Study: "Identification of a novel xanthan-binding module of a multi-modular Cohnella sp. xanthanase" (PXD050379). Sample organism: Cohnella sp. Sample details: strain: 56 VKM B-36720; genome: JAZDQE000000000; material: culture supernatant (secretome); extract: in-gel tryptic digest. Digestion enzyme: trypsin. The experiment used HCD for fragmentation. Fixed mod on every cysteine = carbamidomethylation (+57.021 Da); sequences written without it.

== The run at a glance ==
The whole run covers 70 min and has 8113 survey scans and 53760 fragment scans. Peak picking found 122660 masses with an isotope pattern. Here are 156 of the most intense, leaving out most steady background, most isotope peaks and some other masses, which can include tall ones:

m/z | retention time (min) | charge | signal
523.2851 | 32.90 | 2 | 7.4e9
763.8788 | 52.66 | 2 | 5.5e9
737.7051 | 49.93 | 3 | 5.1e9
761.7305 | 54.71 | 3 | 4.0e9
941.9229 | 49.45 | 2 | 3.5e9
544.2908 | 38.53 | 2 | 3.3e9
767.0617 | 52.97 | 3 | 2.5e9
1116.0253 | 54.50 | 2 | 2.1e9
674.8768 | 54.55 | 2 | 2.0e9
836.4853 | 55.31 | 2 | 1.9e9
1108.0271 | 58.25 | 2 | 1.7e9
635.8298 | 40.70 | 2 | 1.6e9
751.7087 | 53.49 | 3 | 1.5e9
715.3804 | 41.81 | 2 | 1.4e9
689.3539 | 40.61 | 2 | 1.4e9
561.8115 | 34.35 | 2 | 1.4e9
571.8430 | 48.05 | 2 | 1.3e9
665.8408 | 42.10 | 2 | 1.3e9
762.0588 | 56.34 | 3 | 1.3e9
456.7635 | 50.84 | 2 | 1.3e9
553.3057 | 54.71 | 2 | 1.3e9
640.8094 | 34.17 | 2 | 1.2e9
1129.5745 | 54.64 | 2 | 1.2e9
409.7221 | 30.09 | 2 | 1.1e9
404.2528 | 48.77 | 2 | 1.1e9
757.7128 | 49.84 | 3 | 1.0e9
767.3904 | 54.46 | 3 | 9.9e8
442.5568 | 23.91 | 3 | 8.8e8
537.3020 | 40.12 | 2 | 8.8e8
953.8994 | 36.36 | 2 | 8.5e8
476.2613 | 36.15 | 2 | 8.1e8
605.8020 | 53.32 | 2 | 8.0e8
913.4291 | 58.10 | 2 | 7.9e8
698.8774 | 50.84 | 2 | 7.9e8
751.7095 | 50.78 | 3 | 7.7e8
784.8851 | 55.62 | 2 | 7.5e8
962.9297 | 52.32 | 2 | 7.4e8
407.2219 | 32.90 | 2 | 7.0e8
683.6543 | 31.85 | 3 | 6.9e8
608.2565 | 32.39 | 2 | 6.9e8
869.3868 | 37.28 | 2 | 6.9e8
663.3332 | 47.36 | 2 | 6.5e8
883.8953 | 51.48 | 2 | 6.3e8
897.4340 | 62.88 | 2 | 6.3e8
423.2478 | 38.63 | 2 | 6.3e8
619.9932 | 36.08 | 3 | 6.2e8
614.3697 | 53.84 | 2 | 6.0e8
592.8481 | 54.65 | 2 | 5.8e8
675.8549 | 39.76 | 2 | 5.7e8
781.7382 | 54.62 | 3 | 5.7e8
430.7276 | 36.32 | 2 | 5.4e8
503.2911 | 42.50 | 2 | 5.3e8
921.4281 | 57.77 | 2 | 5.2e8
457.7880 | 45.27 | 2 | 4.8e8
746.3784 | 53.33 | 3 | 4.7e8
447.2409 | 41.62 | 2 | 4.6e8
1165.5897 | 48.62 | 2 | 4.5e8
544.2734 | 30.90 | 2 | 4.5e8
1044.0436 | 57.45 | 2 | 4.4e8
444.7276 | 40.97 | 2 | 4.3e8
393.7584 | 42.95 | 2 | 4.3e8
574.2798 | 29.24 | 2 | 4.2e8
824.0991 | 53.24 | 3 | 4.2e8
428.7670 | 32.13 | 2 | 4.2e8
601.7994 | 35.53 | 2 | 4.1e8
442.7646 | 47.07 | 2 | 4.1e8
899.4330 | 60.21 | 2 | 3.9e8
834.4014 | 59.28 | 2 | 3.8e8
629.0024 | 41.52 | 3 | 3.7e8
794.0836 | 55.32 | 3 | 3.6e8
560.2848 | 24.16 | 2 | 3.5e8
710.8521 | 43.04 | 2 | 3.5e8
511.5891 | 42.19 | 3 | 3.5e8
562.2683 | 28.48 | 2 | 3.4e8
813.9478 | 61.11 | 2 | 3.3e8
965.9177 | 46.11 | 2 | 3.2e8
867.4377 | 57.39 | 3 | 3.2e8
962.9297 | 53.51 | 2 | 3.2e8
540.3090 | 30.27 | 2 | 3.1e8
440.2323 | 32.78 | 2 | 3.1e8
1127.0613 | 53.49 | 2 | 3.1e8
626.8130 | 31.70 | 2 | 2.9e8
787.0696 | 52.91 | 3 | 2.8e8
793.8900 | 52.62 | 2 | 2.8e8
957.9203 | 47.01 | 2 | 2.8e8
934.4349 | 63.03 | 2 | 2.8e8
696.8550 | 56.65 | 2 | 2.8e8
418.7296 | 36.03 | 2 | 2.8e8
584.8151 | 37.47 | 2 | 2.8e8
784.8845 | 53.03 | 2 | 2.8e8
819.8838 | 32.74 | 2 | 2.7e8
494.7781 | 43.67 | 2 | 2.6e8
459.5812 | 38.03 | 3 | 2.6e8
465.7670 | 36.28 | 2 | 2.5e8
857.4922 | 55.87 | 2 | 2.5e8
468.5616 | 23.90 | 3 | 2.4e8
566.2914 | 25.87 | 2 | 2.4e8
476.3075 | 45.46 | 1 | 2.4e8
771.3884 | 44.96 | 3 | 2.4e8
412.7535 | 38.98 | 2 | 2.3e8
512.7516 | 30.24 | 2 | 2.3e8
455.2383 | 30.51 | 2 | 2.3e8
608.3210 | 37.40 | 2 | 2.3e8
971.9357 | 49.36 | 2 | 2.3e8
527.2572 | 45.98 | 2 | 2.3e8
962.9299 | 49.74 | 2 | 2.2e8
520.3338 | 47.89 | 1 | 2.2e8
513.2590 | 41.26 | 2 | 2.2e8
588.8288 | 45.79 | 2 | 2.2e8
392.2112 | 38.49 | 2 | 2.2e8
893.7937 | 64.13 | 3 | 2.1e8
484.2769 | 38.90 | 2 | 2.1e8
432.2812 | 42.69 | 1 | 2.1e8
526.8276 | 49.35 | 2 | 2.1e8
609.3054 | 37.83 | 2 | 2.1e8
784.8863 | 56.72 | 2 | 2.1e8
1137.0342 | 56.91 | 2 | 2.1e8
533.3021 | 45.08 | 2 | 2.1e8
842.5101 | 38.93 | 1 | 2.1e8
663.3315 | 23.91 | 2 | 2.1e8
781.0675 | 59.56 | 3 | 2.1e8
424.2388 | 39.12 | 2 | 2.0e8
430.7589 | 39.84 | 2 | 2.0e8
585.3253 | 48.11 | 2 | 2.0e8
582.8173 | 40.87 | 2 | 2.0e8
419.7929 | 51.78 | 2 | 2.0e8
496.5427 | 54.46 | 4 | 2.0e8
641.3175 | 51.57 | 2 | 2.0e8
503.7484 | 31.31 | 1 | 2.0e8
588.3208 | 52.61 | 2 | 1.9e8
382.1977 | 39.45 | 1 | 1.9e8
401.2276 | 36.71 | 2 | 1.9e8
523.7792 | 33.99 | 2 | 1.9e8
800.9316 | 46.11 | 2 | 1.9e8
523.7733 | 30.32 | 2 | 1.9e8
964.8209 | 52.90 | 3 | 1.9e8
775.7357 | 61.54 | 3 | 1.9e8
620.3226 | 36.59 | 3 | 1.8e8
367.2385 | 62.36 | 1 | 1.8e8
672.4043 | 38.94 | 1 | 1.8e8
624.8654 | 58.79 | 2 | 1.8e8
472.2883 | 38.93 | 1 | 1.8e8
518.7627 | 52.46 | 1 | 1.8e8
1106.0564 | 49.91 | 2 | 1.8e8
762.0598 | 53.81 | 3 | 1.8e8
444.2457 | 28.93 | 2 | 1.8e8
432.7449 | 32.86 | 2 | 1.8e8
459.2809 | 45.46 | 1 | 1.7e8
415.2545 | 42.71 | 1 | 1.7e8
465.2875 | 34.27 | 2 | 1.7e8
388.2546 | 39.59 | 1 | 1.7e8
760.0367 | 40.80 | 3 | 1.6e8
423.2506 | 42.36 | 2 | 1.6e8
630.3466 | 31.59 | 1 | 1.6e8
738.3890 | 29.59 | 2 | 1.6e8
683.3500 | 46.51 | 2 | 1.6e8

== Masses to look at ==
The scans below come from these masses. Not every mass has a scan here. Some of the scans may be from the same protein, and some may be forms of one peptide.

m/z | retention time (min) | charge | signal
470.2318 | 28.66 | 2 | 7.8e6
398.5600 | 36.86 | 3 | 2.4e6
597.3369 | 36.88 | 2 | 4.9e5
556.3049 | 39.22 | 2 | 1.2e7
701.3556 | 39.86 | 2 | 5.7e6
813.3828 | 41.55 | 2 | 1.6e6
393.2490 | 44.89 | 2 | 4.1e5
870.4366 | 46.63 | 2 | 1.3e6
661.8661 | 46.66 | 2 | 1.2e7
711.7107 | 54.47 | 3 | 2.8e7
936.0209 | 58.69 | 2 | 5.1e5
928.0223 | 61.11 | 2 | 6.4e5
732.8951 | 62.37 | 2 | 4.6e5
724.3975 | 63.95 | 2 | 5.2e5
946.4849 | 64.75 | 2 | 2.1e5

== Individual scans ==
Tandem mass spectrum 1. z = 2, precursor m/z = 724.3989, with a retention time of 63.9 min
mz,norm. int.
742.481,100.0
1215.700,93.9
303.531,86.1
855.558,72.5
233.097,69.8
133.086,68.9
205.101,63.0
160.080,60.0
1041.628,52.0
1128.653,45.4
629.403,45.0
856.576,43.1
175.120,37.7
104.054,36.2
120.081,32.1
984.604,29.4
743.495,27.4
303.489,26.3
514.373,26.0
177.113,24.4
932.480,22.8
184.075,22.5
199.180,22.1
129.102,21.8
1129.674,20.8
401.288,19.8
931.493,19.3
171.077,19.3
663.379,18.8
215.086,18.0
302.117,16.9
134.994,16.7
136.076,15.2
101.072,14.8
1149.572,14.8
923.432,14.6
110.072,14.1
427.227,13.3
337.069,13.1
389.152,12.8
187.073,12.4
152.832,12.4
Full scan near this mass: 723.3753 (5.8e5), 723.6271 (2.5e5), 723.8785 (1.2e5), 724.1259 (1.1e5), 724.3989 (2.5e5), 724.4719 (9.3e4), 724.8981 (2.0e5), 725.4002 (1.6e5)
Identified fragments: 104.054 Imm-M, 175.120 y1, 187.073 internal-GE, 205.101 a2, 215.086 b2-H2O, 233.097 b2, 302.117 b3-H2O, 389.152 b4-H2O, 401.288 y3, 514.373 y4, 629.403 y5, 742.481 y6, 855.558 y7, 984.604 y8, 1041.628 y9, 1128.653 y10, 1215.700 y11
Candidates, best first:
1. MTSSGEIIDLILR [99%]

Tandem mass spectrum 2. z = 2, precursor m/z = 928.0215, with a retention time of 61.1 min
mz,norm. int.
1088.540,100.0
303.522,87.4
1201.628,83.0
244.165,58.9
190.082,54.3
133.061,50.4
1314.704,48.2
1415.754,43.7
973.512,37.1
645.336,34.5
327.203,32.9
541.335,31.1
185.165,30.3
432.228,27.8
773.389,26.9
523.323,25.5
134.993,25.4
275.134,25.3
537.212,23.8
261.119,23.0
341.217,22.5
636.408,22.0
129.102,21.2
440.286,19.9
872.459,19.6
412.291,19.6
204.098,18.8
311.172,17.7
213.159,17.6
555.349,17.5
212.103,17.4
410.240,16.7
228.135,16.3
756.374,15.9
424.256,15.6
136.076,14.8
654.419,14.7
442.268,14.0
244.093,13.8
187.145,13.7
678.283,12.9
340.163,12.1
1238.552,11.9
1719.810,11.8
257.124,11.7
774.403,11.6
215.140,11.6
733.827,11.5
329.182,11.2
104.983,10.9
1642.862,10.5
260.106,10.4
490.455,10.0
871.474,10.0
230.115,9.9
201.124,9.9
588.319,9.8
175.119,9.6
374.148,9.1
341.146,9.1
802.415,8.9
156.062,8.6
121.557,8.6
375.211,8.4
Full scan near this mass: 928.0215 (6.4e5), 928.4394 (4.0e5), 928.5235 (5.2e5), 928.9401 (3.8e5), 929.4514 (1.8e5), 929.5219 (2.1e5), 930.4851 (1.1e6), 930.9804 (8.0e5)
Identified fragments: 129.102 y1-H2O, 185.165 a2, 187.145 internal-LT-CO, 201.124 internal-TV, 213.159 b2, 215.140 internal-LT, 228.135 internal-VQ, 244.165 y2, 311.172 internal-TVQ-H2O, 327.203 b4, 329.182 internal-TVQ, 341.217 internal-LGGL, 375.211 y3, 412.291 a5, 432.228 y4, 440.286 b5, 523.323 b6-H2O, 541.335 b6, 588.319 y6, 636.408 b7-H2O, 645.336 y7, 654.419 b7, 756.374 y8-NH3, 773.389 y8, 872.459 y9, 973.512 y10, 1088.540 y11, 1201.628 y12, 1314.704 y13, 1415.754 y14, 1642.862 y17
Candidates, best first:
1. VLGGLTLLDTVQGGVGMPK [99%]

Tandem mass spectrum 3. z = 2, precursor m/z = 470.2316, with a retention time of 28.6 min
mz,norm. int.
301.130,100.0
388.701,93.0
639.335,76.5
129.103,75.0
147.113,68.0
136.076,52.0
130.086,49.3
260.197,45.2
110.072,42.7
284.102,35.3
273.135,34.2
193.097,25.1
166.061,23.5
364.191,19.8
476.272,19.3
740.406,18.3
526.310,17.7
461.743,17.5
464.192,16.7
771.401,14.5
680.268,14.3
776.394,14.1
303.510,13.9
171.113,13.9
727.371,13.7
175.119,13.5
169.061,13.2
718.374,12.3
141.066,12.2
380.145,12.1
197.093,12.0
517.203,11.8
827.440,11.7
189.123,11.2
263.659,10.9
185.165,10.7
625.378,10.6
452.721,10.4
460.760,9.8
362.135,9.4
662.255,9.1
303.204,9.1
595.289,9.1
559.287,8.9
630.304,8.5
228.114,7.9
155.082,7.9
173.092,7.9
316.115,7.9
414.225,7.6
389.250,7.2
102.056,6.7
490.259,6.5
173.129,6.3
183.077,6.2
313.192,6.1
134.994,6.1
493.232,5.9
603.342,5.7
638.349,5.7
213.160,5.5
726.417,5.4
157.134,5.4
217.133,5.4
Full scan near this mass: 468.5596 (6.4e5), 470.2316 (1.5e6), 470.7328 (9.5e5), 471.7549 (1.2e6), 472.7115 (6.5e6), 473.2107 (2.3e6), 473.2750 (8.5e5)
Identified fragments: 102.056 Imm-E, 110.072 Imm-H, 129.103 y1-H2O, 130.086 y1-NH3, 136.076 Imm-Y, 147.113 y1, 260.197 y2, 273.135 a2, 301.130 b2, 362.135 internal-YSE-H2O, 380.145 internal-YSE, 388.701 y6++, 464.192 b3, 476.272 y4, 493.232 internal-YSEL, 517.203 internal-HYSE, 639.335 y5, 662.255 b5-H2O, 680.268 b5, 776.394 y6
Candidates, best first:
1. YHYSELK [98%]

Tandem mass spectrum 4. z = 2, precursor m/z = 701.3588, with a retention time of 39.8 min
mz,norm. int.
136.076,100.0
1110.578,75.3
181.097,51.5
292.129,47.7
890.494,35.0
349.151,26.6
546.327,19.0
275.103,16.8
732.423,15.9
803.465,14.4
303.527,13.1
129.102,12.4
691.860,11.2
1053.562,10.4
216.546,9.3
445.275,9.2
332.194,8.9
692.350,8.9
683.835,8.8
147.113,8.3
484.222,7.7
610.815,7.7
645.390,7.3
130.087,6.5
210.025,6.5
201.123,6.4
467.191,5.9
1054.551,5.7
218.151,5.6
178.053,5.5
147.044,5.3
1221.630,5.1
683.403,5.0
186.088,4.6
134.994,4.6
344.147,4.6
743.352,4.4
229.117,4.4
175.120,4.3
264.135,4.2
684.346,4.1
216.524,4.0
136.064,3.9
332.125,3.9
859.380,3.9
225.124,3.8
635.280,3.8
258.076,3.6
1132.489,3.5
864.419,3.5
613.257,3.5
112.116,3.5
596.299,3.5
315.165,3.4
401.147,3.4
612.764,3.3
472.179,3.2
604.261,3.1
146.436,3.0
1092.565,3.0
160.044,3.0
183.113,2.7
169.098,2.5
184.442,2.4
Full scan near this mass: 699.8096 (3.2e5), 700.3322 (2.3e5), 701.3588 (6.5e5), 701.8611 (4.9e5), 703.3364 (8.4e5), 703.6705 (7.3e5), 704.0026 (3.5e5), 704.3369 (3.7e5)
Identified fragments: 129.102 y1-H2O, 130.087 y1-NH3, 136.076 Imm-Y, 147.113 y1, 186.088 internal-QG, 201.123 y2-NH3, 218.151 y2, 264.135 a2, 275.103 b2-NH3, 292.129 b2, 315.165 y3-NH3, 332.125 b3-NH3, 332.194 y3, 349.151 b3, 445.275 y4, 546.327 y5, 610.815 y12-H2O++, 645.390 y6, 692.350 prec-H2O++, 732.423 y7, 803.465 y8, 890.494 y9, 1053.562 y10, 1092.565 y11-H2O, 1110.578 y11, 1221.630 y12-NH3
Candidates, best first:
1. YQGYSASVTLNAK [99%]

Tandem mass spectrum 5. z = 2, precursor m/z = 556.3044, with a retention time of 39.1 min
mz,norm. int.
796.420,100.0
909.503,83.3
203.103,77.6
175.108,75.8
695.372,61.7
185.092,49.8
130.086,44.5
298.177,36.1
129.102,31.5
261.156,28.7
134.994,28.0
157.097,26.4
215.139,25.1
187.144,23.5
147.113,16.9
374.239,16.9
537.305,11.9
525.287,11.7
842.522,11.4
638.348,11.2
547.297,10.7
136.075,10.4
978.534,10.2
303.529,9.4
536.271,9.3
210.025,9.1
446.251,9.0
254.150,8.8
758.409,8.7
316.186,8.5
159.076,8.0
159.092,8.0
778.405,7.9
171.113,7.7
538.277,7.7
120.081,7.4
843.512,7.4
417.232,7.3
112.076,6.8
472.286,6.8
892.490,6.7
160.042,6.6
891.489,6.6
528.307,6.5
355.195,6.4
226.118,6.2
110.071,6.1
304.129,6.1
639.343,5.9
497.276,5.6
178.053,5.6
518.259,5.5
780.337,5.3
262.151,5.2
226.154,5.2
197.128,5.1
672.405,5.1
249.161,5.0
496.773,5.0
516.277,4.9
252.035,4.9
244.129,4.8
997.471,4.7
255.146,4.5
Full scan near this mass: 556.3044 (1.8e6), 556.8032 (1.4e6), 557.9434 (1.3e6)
Identified fragments: 129.102 y1-H2O, 130.086 y1-NH3, 136.075 Imm-Y, 147.113 y1, 159.076 internal-TG, 175.108 a2, 185.092 b2-H2O, 187.144 internal-TL-CO, 197.128 internal-TL-H2O, 203.103 b2, 215.139 internal-TL, 244.129 y2-NH3, 261.156 y2, 298.177 b3-H2O, 316.186 b3, 374.239 y3, 417.232 b4, 446.251 y8-H2O++, 496.773 y9-H2O++, 497.276 y9-H2O++ iso1, 537.305 y4, 547.297 prec-H2O++, 638.348 y5, 695.372 y6, 778.405 y7-H2O, 796.420 y7, 891.489 y8-H2O, 892.490 y8-H2O iso1, 909.503 y8
Candidates, best first:
1. TTLTGTYLNK [99%]

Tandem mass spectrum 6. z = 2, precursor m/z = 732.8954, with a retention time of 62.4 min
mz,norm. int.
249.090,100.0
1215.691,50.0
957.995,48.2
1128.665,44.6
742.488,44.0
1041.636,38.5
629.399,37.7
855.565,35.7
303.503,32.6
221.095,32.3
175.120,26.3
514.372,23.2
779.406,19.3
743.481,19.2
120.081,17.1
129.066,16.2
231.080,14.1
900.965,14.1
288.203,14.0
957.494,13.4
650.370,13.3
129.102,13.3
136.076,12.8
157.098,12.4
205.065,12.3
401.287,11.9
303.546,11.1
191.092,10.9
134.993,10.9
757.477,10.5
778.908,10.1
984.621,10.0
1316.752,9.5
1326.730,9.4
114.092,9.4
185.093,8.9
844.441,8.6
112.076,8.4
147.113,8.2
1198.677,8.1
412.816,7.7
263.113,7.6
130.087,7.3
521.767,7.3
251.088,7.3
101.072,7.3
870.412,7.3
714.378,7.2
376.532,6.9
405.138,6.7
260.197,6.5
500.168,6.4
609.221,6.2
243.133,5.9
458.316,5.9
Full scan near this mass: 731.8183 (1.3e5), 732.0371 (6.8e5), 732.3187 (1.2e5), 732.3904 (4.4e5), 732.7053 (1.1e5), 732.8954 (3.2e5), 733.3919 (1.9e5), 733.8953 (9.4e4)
Identified fragments: 175.120 y1, 185.093 b2-CH4SO, 221.095 a2, 231.080 b2-H2O, 243.133 internal-EI, 249.090 b2, 288.203 y2, 401.287 y3, 405.138 b4-H2O, 514.372 y4, 609.221 b6, 629.399 y5, 650.370 y12-NH3++, 742.488 y6, 855.565 y7, 984.621 y8, 1041.636 y9, 1128.665 y10, 1198.677 y11-NH3, 1215.691 y11, 1316.752 y12
Candidates, best first:
1. M[Oxidation]TSSGEIIDLILR with an M+1 precursor [99%]

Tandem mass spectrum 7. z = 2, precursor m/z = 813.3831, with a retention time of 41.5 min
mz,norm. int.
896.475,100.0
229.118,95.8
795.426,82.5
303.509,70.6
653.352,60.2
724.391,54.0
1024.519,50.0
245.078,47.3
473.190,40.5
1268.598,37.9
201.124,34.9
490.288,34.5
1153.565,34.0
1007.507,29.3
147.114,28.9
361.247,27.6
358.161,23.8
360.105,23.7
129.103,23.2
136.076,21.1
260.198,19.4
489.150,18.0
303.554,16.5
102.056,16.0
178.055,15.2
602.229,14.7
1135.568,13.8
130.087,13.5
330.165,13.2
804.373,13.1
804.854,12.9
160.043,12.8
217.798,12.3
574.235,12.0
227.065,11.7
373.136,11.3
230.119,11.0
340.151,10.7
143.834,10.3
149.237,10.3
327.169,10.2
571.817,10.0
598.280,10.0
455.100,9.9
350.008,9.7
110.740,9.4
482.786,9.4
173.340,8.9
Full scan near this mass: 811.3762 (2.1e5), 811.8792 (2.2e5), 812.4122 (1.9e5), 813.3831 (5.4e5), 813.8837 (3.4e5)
Identified fragments: 102.056 Imm-E, 129.103 y1-H2O, 130.087 y1-NH3, 136.076 Imm-Y, 147.114 y1, 201.124 a2, 227.065 internal-DE-H2O, 229.118 b2, 245.078 internal-DE, 260.198 y2, 330.165 a3, 340.151 b3-H2O, 358.161 b3, 360.105 internal-DED, 361.247 y3, 373.136 internal-DEQ, 473.190 b4, 489.150 internal-DEDE, 490.288 y4, 574.235 a5, 602.229 b5, 653.352 y5, 724.391 y6, 795.426 y7, 804.373 prec-H2O++, 804.854 prec-NH3++, 896.475 y8, 1007.507 y9-NH3, 1024.519 y9, 1135.568 y10-H2O, 1153.565 y10, 1268.598 y11
Candidates, best first:
1. LDEDEQTAAYETLK [99%]

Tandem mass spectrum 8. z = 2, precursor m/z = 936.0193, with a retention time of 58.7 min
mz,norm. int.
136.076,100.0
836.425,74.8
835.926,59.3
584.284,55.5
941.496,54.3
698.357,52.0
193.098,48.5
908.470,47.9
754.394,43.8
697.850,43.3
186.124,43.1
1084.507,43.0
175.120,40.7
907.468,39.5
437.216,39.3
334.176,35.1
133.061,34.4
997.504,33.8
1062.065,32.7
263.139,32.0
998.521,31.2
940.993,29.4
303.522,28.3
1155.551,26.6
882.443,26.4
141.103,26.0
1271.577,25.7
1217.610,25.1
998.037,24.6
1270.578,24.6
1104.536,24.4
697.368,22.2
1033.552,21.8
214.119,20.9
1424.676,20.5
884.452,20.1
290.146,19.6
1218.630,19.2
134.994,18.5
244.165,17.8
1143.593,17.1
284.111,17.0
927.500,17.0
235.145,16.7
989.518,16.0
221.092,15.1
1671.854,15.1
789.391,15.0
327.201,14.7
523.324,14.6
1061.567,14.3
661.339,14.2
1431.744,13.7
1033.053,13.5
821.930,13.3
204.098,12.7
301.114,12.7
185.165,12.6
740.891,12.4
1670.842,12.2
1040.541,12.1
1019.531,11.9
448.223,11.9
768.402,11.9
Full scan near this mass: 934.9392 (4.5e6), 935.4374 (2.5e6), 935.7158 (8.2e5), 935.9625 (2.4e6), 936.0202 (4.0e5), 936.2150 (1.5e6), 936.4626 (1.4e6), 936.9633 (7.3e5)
Against scan 2, this peptide measures about 16.00 Da heavier. The peaks in common include that scan's b4 and y2. Shifted by that mass: that scan's y4 to 448.223, y7 to 661.339, y8 to 789.391, y10 to 989.518, y11 to 1104.536.
Identified fragments: 185.165 a2, 244.165 y2, 327.201 b4, 448.223 y4, 523.324 b6-H2O, 661.339 y7, 789.391 y8, 927.500 prec-NH3++, 989.518 y10, 1040.541 y11-CH4SO, 1104.536 y11, 1217.610 y12, 1431.744 y14
Candidates, best first:
1. VLGGLTLLDTVQGGVGM[Oxidation]PK [90%]

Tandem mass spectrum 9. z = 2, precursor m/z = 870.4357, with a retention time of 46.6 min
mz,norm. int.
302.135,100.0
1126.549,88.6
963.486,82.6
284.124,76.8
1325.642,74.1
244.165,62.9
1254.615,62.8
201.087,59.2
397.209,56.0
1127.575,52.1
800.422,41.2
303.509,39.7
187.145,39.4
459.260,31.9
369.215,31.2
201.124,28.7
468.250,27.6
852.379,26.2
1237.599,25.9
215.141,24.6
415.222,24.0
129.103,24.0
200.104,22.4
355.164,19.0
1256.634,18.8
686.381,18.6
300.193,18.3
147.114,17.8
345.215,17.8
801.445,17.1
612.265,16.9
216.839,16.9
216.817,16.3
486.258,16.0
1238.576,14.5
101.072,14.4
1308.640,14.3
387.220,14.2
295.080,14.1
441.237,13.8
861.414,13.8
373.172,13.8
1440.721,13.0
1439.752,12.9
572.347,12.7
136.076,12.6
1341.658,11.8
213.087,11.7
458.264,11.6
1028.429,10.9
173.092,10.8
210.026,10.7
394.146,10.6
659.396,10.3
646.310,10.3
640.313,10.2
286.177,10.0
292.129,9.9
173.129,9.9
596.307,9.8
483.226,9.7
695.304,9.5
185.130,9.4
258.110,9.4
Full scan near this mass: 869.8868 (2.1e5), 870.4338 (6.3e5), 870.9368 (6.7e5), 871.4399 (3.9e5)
Identified fragments: 101.072 Imm-Q, 129.103 y1-H2O, 136.076 Imm-Y, 147.114 y1, 173.092 a2, 185.130 internal-IA, 187.145 internal-TI-CO, 200.104 internal-AQ, 201.087 b2, 215.141 internal-TI, 244.165 y2, 284.124 b3-H2O, 286.177 internal-TIA, 292.129 internal-QY, 302.135 b3, 345.215 y3, 397.209 b4-H2O, 415.222 b4, 458.264 a5, 459.260 y4, 468.250 b5-H2O, 486.258 b5, 572.347 y5, 596.307 b6-H2O, 686.381 y6, 800.422 y7, 861.414 prec-H2O++, 963.486 y8, 1126.549 y9, 1237.599 y10-NH3, 1254.615 y10, 1308.640 y11-NH3, 1325.642 y11
Candidates, best first:
1. AETIAQYYNNINTPK [99%]

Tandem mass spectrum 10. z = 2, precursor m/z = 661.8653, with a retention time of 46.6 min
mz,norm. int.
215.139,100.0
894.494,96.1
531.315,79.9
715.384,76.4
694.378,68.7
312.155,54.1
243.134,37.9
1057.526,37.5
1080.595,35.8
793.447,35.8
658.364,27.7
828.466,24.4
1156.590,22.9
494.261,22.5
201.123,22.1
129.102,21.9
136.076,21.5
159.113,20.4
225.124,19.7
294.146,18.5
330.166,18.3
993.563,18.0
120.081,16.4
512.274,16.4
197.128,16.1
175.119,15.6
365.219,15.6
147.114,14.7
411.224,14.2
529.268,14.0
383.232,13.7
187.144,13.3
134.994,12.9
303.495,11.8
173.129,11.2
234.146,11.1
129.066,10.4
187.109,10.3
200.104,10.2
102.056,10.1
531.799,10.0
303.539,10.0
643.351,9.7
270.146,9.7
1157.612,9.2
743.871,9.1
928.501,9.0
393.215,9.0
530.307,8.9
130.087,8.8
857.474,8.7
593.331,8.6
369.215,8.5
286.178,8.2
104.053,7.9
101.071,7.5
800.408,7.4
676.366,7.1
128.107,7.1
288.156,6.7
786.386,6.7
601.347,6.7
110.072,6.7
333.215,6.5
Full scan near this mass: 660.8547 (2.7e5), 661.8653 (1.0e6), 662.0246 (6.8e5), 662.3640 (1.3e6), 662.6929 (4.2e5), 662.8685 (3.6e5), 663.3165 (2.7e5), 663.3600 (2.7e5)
Identified fragments: 102.056 a1, 129.102 y1-H2O, 130.087 y1-NH3, 136.076 Imm-Y, 147.114 y1, 159.113 internal-SV-CO, 173.129 internal-LS-CO, 187.109 internal-SV, 201.123 internal-LS, 215.139 a2, 225.124 b2-H2O, 234.146 y2, 243.134 b2, 270.146 internal-SVT-H2O, 288.156 internal-SVT, 312.155 b3-H2O, 330.166 b3, 333.215 y3, 411.224 b4-H2O, 512.274 b5-H2O, 531.315 y5, 531.799 y10-H2O++, 676.366 y6-H2O, 694.378 y6, 793.447 y7, 894.494 y8, 993.563 y9, 1080.595 y10
Candidates, best first:
1. ELSVTVYPTVSK [99%]

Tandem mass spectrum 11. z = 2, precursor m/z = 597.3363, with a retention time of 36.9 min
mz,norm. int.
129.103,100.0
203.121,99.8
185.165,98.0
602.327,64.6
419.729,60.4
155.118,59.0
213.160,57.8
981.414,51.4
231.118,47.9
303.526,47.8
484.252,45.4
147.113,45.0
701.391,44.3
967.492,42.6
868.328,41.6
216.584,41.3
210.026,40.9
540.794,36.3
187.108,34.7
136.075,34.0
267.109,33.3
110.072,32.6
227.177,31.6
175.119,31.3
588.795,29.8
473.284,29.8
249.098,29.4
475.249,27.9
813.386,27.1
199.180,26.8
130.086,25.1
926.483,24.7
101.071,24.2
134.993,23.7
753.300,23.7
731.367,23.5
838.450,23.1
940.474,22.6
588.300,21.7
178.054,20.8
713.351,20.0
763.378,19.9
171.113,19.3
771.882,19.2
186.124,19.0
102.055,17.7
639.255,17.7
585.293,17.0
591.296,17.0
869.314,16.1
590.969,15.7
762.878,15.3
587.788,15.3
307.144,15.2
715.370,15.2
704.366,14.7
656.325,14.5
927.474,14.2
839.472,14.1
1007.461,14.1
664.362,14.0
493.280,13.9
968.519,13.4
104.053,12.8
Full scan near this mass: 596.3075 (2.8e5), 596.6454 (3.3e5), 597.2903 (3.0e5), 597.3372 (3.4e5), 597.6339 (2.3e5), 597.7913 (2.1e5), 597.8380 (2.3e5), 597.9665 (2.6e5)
Identified fragments: 101.071 Imm-Q, 102.055 Imm-E, 110.072 Imm-H, 175.119 y1, 199.180 a2, 227.177 b2, 419.729 y7++, 473.284 y4, 475.249 y8-H2O++, 484.252 y8++, 493.280 b4, 540.794 y9++, 585.293 y5-NH3, 602.327 y5, 701.391 y6, 838.450 y7, 967.492 y8
Candidates, best first:
1. ILEHVEGLQR [99%]

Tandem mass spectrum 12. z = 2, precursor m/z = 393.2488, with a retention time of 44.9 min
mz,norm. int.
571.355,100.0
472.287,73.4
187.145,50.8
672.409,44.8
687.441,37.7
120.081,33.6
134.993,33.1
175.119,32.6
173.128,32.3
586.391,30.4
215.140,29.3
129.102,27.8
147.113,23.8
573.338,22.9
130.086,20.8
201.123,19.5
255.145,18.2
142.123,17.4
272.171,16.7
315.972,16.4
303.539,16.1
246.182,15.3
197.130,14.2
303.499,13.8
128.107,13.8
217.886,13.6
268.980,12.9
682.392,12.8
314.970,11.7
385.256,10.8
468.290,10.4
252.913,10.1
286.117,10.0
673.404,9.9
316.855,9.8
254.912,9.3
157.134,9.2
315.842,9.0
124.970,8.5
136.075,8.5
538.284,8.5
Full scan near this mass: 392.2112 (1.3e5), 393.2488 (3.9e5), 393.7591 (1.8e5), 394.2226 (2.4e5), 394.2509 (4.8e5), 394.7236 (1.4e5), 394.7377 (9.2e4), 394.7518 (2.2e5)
Identified fragments: 173.128 internal-TV-CO, 175.119 y1, 187.145 a2, 197.130 b2-H2O, 201.123 internal-TV, 215.140 b2, 255.145 y2-NH3, 272.171 y2, 385.256 y3, 472.287 y4, 571.355 y5, 672.409 y6
Candidates, best first:
1. LTVSLPR [50%]
2. ITVSLPR [50%]
The sequence fits with Ile and with Leu.

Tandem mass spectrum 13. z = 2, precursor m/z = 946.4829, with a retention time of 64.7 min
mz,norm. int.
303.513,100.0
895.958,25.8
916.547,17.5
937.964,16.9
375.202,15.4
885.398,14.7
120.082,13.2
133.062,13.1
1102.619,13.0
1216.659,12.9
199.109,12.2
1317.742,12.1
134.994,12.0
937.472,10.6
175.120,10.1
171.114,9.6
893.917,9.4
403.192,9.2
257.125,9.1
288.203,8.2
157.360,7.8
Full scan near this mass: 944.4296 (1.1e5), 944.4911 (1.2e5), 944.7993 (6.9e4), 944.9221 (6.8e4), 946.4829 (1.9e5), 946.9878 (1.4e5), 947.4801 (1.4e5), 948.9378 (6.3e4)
Identified fragments: 120.082 Imm-F, 171.114 a2, 175.120 y1, 199.109 b2, 288.203 y2, 375.202 a4, 403.192 b4, 895.958 y16++, 916.547 y8, 937.472 prec-H2O++, 937.964 prec-NH3++, 1102.619 y9, 1216.659 y10, 1317.742 y11
Candidates, best first:
1. TPGFGDTNWSDVITILR [99%]

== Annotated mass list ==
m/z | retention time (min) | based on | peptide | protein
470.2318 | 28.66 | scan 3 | YHYSELK | Ig-like domain-containing protein (A0ABT6TBD4)
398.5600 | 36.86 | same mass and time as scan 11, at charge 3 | ILEHVEGLQR | nrdF
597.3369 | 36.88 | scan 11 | ILEHVEGLQR | nrdF
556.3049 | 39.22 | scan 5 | TTLTGTYLNK | Ig-like domain-containing protein (A0ABT6TBD4)
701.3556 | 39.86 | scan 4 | YQGYSASVTLNAK | Ig-like domain-containing protein (A0ABT6TBD4)
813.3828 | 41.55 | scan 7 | LDEDEQTAAYETLK | nrdF
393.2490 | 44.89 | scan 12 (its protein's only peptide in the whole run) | LTVSLPR (I or L uncertain) | Carnitine transport ATP-binding protein OpuCA (A0A3D9KJG8) (rests on one peptide)
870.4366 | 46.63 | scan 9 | AETIAQYYNNINTPK | nrdF
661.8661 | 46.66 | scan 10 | ELSVTVYPTVSK | Ig-like domain-containing protein (A0ABT6TBD4)
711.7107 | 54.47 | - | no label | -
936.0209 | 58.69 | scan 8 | VLGGLTLLDTVQGGVGM[Oxidation]PK | nrdF
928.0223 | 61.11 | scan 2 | VLGGLTLLDTVQGGVGMPK | nrdF
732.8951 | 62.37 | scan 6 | M[Oxidation]TSSGEIIDLILR with an M+1 precursor | nrdF
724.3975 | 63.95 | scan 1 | MTSSGEIIDLILR | nrdF
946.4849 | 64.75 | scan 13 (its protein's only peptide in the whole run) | TPGFGDTNWSDVITILR | Sugar phosphate isomerase/epimerase (A0ABT6TLT4) (rests on one peptide)

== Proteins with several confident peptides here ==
- Scans 1, 2, 6, 7, 8, 9 and 11: 5 peptides of Ribonucleoside-diphosphate reductase subunit beta (nrdF, A0ABT6TIY1, Cohnella hashimotonis). These scans cover residues 57-85, 133-147, 180-192 and 212-225 of its 319 residues.
- Scans 3, 4, 5 and 10: 4 peptides of Ig-like domain-containing protein (KB449_04175, A0ABT6TBD4, Cohnella hashimotonis). These scans cover residues 122-141, 399-410 and 560-569 of its 747 residues.